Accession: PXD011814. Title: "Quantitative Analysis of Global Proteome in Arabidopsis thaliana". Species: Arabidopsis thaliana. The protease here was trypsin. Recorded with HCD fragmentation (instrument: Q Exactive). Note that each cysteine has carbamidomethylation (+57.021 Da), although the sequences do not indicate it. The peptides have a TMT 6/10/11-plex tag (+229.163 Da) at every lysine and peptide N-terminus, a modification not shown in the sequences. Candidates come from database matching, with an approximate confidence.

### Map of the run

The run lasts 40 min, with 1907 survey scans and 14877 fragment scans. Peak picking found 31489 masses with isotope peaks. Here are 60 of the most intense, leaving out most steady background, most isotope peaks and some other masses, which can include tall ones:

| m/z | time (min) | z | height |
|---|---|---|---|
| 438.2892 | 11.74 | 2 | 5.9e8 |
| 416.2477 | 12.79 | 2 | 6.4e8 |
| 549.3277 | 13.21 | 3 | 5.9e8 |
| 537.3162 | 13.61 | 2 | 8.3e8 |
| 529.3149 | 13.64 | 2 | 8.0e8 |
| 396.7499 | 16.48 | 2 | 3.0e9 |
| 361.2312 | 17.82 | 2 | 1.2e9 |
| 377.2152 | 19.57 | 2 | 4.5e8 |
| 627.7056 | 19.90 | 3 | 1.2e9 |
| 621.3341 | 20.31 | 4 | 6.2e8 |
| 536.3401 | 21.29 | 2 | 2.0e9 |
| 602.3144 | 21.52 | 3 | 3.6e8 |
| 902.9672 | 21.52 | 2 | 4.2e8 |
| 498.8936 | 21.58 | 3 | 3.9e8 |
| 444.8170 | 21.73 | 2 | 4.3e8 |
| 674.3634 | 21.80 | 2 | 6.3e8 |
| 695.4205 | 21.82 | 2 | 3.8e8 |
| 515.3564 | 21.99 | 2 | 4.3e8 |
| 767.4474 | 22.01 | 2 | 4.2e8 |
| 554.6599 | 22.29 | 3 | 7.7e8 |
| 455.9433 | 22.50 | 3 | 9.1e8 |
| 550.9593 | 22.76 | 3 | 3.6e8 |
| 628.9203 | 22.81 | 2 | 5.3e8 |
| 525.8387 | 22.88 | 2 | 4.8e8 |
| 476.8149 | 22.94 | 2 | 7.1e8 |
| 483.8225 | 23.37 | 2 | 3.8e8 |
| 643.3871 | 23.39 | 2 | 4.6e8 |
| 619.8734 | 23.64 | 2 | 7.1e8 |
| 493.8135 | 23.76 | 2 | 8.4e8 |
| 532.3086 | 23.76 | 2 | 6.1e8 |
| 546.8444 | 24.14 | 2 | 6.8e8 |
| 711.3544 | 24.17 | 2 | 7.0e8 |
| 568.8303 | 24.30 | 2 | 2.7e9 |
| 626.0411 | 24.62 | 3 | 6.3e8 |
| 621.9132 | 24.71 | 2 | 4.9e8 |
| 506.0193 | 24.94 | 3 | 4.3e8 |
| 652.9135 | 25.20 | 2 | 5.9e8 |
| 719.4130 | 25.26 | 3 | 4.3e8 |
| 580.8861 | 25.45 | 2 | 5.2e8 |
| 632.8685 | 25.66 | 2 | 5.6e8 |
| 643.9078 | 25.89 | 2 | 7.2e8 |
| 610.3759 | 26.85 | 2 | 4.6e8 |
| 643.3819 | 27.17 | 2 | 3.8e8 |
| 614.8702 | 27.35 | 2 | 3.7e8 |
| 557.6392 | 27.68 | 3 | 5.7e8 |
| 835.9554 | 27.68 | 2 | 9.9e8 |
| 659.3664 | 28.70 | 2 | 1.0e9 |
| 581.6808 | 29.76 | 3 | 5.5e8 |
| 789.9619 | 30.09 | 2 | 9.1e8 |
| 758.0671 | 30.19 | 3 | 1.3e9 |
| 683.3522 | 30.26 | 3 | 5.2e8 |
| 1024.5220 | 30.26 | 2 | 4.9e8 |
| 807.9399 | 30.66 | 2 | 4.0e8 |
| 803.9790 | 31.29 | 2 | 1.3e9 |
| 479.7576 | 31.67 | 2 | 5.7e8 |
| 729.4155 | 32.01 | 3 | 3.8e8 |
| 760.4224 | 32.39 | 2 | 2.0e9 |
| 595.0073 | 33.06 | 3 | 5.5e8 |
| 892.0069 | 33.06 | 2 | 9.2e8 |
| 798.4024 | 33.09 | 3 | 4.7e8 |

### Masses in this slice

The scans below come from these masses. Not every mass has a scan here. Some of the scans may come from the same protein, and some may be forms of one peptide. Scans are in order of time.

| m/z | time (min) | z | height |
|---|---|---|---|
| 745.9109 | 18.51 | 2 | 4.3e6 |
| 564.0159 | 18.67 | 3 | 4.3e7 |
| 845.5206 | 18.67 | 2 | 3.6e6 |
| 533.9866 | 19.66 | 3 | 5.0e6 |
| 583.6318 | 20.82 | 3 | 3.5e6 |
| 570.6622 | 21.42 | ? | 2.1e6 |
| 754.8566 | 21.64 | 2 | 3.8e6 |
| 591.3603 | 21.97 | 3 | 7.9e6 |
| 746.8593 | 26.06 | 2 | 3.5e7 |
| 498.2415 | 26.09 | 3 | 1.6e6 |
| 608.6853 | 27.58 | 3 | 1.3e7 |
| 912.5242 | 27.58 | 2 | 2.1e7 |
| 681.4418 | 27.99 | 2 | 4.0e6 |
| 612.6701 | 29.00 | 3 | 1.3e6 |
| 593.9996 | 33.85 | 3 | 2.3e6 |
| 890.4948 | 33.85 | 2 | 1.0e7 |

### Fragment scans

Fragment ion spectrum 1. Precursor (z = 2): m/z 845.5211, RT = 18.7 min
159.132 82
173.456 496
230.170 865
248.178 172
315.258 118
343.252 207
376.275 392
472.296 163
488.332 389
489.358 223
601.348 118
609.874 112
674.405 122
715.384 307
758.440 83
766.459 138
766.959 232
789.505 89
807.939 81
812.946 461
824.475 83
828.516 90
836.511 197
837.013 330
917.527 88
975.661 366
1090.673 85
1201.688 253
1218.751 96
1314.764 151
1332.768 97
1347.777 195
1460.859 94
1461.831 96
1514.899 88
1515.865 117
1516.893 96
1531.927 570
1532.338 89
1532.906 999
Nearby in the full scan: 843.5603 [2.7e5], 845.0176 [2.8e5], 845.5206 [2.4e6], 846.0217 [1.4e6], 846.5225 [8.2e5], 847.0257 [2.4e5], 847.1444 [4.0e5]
What it could be:
  IEQDKEIK (95%)
Source protein: Ubiquitin carboxyl-terminal hydrolase 3 (UCH3, Q8GWE1)
Fragment annotation: 230.170 whole tag, 315.258 a1, 343.252 b1, 376.275 y1, 472.296 b2, 488.332 y4++, 489.358 y2, 601.348 b6++, 609.874 y6++, 674.405 y7++, 715.384 b4, 836.511 prec-H2O++, 837.013 prec-NH3++, 975.661 y4, 1090.673 y5, 1201.688 b6, 1218.751 y6, 1314.764 b7, 1347.777 y7

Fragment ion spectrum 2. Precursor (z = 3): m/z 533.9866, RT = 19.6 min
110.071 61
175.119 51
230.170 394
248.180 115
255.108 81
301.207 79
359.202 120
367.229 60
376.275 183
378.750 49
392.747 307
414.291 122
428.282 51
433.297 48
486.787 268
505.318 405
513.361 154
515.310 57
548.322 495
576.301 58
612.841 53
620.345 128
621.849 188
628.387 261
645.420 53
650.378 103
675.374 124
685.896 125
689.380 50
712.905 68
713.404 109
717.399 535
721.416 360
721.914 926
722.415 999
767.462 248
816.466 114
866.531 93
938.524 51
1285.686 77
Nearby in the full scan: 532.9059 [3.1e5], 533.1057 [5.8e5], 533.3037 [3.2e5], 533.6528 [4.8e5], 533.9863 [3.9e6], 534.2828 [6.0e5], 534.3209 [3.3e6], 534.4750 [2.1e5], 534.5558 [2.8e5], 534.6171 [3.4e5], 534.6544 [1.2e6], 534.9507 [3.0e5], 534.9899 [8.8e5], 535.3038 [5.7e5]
What it could be:
  ALVDRVPDEK (99%)
Source protein: Protein arginine N-methyltransferase 1.5 (PMRT15, Q8GWT4)
Fragment annotation: 230.170 whole tag, 301.207 b1, 359.202 y4++, 376.275 y1, 392.747 b5++, 414.291 b2, 486.787 y6++, 505.318 y2, 513.361 b3, 548.322 b8++, 612.841 b9++, 620.345 y3, 628.387 b4, 650.378 y9++, 717.399 y4, 767.462 b5-NH3, 816.466 y5, 866.531 b6-NH3

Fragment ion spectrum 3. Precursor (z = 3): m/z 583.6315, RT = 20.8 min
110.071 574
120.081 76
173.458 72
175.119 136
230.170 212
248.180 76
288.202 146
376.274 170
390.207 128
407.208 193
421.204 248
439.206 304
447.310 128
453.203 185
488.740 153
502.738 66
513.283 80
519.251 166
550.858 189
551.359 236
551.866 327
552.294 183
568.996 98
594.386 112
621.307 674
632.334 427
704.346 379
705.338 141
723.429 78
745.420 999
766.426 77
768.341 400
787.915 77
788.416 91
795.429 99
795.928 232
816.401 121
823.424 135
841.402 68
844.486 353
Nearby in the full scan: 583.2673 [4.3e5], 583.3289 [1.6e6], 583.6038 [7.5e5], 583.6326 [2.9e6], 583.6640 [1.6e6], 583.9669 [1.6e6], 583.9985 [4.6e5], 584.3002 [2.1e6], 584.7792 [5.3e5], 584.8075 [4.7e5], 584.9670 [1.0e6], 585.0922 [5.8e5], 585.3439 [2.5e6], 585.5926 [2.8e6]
What it could be:
  EFDM[+15.9949]HVIIETNR (99%)
Source protein: Magnesium-protoporphyrin IX monomethyl ester [oxidative] cyclase, chloroplastic (CRD1, Q9M591)
Fragment annotation: 110.071 imm(H), 120.081 imm(F), 175.119 y1, 230.170 whole tag, 390.207 y3, 453.203 b5++, 502.738 b6++, 519.251 y4, 621.307 b3, 632.334 y5, 704.346 b4-CH4SO, 745.420 y6, 768.341 b4, 841.402 b5-CH4SO, 844.486 y7

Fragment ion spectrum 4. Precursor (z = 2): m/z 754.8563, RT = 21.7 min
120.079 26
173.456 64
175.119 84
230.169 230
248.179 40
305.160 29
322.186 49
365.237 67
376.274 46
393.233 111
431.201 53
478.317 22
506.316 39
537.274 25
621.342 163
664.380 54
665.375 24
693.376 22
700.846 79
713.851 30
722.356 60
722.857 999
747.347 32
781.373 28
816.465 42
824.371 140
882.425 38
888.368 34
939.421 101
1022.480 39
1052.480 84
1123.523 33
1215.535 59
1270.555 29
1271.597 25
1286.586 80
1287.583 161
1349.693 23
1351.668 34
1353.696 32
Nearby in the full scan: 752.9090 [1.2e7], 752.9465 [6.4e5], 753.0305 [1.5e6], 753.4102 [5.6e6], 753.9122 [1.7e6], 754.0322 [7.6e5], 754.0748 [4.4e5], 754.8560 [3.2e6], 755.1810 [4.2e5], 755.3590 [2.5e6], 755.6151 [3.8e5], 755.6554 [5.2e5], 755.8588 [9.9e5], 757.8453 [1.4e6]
What it could be:
  YIDCTGM[+15.9949]TFR (99%)
Source protein: Glutamate--cysteine ligase, chloroplastic (GSH1, P46309)
Fragment annotation: 120.079 imm(F), 175.119 y1, 230.169 whole tag, 305.160 y2-NH3, 322.186 y2, 365.237 a1, 393.233 b1, 478.317 a2, 506.316 b2, 621.342 b3, 722.857 prec-CH4SO++, 781.373 b4, 824.371 y7-CH4SO, 882.425 b5, 888.368 y7, 1022.480 b7-CH4SO, 1052.480 y9-CH4SO, 1123.523 b8-CH4SO

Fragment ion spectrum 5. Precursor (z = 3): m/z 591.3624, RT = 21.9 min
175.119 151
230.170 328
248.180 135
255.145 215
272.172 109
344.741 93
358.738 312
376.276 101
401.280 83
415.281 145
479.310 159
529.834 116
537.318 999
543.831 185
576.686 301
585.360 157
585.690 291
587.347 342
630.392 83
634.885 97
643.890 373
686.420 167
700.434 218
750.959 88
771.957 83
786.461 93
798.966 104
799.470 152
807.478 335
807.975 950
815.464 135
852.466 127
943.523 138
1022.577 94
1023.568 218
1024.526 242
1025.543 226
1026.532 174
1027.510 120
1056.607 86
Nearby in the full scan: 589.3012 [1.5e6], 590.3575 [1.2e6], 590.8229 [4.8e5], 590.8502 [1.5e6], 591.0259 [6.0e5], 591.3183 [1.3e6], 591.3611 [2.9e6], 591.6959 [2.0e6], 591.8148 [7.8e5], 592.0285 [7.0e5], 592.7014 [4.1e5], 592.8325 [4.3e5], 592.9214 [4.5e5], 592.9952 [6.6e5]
What it could be:
  KEIQESLLTPR (99%)
Source protein: Magnesium-protoporphyrin IX monomethyl ester [oxidative] cyclase, chloroplastic (CRD1, Q9M591)
Fragment annotation: 175.119 y1, 230.170 whole tag, 255.145 y2-NH3, 272.172 y2, 358.738 b2++, 415.281 b3++, 479.310 b4++, 543.831 b5++, 585.360 prec-H2O+++, 585.690 prec-NH3+++, 587.347 b6++, 634.885 b7-H2O++, 643.890 b7++, 686.420 y6, 700.434 b8++, 750.959 b9++, 815.464 y7, 943.523 y8, 1056.607 y9

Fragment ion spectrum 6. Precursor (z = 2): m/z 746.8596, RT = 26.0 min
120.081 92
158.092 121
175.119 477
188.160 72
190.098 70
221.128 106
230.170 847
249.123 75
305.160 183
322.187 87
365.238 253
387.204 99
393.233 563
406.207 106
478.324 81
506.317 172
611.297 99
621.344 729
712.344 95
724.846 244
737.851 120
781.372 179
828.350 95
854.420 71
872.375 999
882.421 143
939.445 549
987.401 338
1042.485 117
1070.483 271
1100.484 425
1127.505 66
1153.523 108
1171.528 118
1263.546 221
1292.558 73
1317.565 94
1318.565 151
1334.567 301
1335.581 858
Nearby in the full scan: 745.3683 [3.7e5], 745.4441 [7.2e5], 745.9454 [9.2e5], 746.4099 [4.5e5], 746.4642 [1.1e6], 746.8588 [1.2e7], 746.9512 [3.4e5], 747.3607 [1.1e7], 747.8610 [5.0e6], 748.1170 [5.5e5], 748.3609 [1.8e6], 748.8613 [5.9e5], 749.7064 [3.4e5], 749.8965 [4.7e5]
Against scan 4, this peptide measures about 15.99 Da lighter. The peaks in common include that scan's b1, b2, b3, b4, b5, y1 and y2. Shifted by that mass: scan 4's y7 to 872.375.
What it could be:
  YIDCTGMTFR (99%)
Source protein: Glutamate--cysteine ligase, chloroplastic (GSH1, P46309)
Fragment annotation: 120.081 imm(F), 158.092 y1-NH3, 175.119 y1, 221.128 internal TF-CO, 230.170 whole tag, 249.123 internal TF, 305.160 y2-NH3, 322.187 y2, 365.238 a1, 393.233 b1, 406.207 y3-NH3, 478.324 a2, 506.317 b2, 611.297 y5, 621.344 b3, 712.344 y6, 737.851 prec-H2O++, 781.372 b4, 872.375 y7, 882.421 b5, 939.445 b6, 987.401 y8, 1042.485 a7, 1070.483 b7, 1100.484 y9, 1153.523 b8-H2O, 1171.528 b8

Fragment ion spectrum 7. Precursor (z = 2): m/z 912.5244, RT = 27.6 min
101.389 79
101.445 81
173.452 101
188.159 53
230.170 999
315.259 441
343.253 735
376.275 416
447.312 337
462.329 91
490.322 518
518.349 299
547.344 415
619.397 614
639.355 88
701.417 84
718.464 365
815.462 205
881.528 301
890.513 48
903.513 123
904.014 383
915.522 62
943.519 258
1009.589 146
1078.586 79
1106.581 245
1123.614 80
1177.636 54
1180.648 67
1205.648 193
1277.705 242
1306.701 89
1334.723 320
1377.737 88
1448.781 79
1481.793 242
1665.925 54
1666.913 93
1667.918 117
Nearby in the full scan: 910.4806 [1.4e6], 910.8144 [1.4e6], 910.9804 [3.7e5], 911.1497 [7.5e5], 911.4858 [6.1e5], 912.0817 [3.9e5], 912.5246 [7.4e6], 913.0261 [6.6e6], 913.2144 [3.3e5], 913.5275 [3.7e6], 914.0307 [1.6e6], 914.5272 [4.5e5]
What it could be:
  IFGPGNQYVTAAK (99%)
Source protein: Histidinol dehydrogenase, chloroplastic (HISN8, Q9C5U8)
Fragment annotation: 230.170 whole tag, 315.259 a1, 343.253 b1, 376.275 y1, 447.312 y2, 462.329 a2, 490.322 b2, 518.349 y3, 547.344 b3, 619.397 y4, 639.355 y10++, 701.417 b5, 718.464 y5, 815.462 b6, 881.528 y6, 903.513 prec-H2O++, 904.014 prec-NH3++, 915.522 a7, 943.519 b7, 1009.589 y7, 1078.586 a8, 1106.581 b8, 1180.648 y9, 1205.648 b9, 1277.705 y10, 1306.701 b10, 1334.723 y11, 1377.737 b11, 1448.781 b12, 1481.793 y12

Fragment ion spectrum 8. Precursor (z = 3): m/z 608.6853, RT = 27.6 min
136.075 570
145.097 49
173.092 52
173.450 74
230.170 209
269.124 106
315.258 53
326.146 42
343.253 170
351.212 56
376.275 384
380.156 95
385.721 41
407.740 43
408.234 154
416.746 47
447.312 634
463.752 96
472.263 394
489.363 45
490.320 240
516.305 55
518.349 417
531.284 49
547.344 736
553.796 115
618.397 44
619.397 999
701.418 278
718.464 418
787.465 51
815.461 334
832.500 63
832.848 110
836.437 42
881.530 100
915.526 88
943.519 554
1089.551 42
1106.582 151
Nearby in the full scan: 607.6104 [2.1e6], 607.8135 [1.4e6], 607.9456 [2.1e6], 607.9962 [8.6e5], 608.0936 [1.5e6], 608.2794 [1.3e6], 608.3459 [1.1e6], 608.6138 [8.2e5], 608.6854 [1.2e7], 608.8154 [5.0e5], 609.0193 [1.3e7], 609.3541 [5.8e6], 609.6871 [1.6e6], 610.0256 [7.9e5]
The same neutral mass as scan 7, in a different charge state and at about the same time. Shared peaks include that scan's b7, b8, y1, y2, y3, y4, y5 and y6.
What it could be:
  IFGPGNQYVTAAK (99%)
Source protein: Histidinol dehydrogenase, chloroplastic (HISN8, Q9C5U8)
Fragment annotation: 136.075 imm(Y), 145.097 internal TA-CO, 173.092 internal TA, 230.170 whole tag, 269.124 internal PGN, 315.258 a1, 326.146 internal GPGN, 343.253 b1, 376.275 y1, 447.312 y2, 490.320 b2, 518.349 y3, 547.344 b3, 619.397 y4, 701.418 b5, 718.464 y5, 787.465 a6, 815.461 b6, 881.530 y6, 915.526 a7, 943.519 b7, 1089.551 b8-NH3, 1106.582 b8

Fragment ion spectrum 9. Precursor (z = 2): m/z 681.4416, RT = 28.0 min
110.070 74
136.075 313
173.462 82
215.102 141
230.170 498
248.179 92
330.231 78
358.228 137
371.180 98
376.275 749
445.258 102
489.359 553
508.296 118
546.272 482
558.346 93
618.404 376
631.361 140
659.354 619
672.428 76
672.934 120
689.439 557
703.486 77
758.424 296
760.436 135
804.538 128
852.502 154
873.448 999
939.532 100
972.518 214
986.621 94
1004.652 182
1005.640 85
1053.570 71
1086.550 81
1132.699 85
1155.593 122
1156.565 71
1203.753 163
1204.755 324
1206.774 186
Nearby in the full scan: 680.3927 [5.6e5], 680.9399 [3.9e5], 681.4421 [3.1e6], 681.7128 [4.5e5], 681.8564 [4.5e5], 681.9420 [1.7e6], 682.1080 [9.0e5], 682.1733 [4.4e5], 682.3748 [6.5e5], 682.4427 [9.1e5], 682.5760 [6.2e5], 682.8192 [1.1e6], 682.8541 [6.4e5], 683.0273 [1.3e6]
What it could be:
  QSLTTLLK (99%)
Source protein: Transportin MOS14 (MOS14, Q8GUL2)
Fragment annotation: 230.170 whole tag, 330.231 a1, 358.228 b1, 376.275 y1, 445.258 b2, 489.359 y2, 558.346 b3, 672.428 prec-H2O++, 672.934 prec-NH3++, 703.486 y4, 760.436 b5, 804.538 y5, 986.621 b7, 1004.652 y7

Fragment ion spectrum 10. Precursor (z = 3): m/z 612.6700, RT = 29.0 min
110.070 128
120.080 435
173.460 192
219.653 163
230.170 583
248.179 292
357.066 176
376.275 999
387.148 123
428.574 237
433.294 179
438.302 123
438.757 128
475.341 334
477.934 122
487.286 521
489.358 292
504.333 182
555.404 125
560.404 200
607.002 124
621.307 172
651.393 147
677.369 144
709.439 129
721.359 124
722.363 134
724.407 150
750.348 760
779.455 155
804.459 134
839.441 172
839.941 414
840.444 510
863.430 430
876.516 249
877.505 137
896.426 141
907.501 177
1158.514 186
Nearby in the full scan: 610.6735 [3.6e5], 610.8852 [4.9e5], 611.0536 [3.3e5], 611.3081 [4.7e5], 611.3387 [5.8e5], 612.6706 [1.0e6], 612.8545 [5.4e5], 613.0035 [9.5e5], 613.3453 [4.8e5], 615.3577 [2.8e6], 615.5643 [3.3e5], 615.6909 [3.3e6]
What it could be:
  DFEELPPGAFQK (99%)
Source protein: Transportin MOS14 (MOS14, Q8GUL2)
Fragment annotation: 120.080 imm(F), 230.170 whole tag, 376.275 y1, 438.757 y6++, 487.286 y7++, 504.333 y2, 621.307 b3, 651.393 y3, 750.348 b4, 779.455 y5, 863.430 b5, 876.516 y6

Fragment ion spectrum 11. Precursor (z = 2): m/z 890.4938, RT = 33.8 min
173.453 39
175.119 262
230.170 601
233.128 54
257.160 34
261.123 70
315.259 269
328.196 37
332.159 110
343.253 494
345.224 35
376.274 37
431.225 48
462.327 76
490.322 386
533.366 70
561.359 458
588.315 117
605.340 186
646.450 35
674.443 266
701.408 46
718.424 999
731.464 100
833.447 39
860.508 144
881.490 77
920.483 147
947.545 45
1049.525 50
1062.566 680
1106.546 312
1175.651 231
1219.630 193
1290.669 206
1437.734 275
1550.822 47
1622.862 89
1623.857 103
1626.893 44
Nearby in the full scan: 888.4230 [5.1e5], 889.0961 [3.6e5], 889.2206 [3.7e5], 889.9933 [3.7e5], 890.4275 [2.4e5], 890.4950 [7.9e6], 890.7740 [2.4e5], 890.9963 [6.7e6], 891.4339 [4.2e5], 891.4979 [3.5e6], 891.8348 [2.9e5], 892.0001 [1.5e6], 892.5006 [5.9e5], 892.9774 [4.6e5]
What it could be:
  LFALGESDLPYAVR (99%)
Source protein: Probable carotenoid cleavage dioxygenase 4, chloroplastic (CCD4, O49675)
Fragment annotation: 175.119 y1, 230.170 whole tag, 233.128 internal PY-CO, 257.160 y2-NH3, 261.123 internal PY, 315.259 a1, 328.196 y3-NH3, 332.159 internal PYA, 343.253 b1, 345.224 y3, 431.225 internal PYAV, 462.327 a2, 490.322 b2, 533.366 a3, 561.359 b3, 588.315 y5-NH3, 605.340 y5, 646.450 a4, 674.443 b4, 718.424 y6, 731.464 b5, 833.447 y7, 860.508 b6, 881.490 prec-H2O++, 920.483 y8, 947.545 b7, 1049.525 y9, 1062.566 b8, 1106.546 y10, 1175.651 b9, 1219.630 y11, 1290.669 y12, 1437.734 y13

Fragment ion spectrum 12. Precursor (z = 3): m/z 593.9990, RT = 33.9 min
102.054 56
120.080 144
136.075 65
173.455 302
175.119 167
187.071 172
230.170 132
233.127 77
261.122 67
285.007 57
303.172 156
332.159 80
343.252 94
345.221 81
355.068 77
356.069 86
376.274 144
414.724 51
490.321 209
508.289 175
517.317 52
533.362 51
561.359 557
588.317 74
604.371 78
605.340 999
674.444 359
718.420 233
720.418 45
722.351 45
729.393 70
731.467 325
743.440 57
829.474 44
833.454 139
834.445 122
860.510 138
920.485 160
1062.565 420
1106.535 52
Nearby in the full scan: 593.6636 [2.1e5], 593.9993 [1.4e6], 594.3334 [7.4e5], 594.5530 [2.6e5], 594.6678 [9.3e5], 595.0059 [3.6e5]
Same neutral mass as scan 11, in a different charge state and at about the same time. Shared peaks include that scan's b8, y1, y3, y5, y6, y7, y8 and y10.
What it could be:
  LFALGESDLPYAVR (99%)
Source protein: Probable carotenoid cleavage dioxygenase 4, chloroplastic (CCD4, O49675)
Fragment annotation: 102.054 imm(E), 120.080 imm(F), 136.075 imm(Y), 175.119 y1, 187.071 internal GE, 230.170 whole tag, 233.127 internal PY-CO, 261.122 internal PY, 303.172 y5++, 332.159 internal PYA, 343.252 b1, 345.221 y3, 490.321 b2, 508.289 y4, 533.362 a3, 561.359 b3, 588.317 prec-NH3+++, 605.340 y5, 674.444 b4, 718.420 y6, 731.467 b5, 833.454 y7, 860.510 b6, 920.485 y8, 1062.565 b8, 1106.535 y10

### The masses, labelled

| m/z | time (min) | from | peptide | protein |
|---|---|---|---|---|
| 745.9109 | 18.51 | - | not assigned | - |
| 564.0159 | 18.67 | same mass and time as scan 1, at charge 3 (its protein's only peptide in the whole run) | IEQDKEIK | UCH3 (rests on one peptide) |
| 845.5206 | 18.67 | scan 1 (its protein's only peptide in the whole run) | IEQDKEIK | UCH3 (rests on one peptide) |
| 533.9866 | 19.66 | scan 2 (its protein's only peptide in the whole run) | ALVDRVPDEK | PMRT15 (rests on one peptide) |
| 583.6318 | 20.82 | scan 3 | EFDM[+15.9949]HVIIETNR | CRD1 |
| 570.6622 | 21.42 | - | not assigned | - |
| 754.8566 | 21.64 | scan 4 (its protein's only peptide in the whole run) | YIDCTGM[+15.9949]TFR | GSH1 (rests on one peptide) |
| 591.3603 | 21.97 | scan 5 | KEIQESLLTPR | CRD1 |
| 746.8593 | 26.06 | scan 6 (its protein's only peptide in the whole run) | YIDCTGMTFR | GSH1 (rests on one peptide) |
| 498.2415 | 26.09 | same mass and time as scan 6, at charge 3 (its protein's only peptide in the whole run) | YIDCTGMTFR | GSH1 (rests on one peptide) |
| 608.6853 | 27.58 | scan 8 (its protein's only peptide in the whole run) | IFGPGNQYVTAAK | HISN8 (rests on one peptide) |
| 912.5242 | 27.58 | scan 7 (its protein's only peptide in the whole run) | IFGPGNQYVTAAK | HISN8 (rests on one peptide) |
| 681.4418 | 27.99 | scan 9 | QSLTTLLK | MOS14 |
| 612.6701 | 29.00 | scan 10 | DFEELPPGAFQK | MOS14 |
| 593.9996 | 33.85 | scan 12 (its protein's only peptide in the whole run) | LFALGESDLPYAVR | CCD4 (rests on one peptide) |
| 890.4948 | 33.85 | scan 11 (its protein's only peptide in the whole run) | LFALGESDLPYAVR | CCD4 (rests on one peptide) |

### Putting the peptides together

- Scans 3 and 5: 2 peptides of Magnesium-protoporphyrin IX monomethyl ester [oxidative] cyclase, chloroplastic (CRD1, Q9M591). These scans cover residues 59-69 and 314-325 of its 409 residues.
- Scans 9 and 10: 2 peptides of Transportin MOS14 (MOS14, Q8GUL2). These scans cover residues 71-82 and 85-92 of its 958 residues.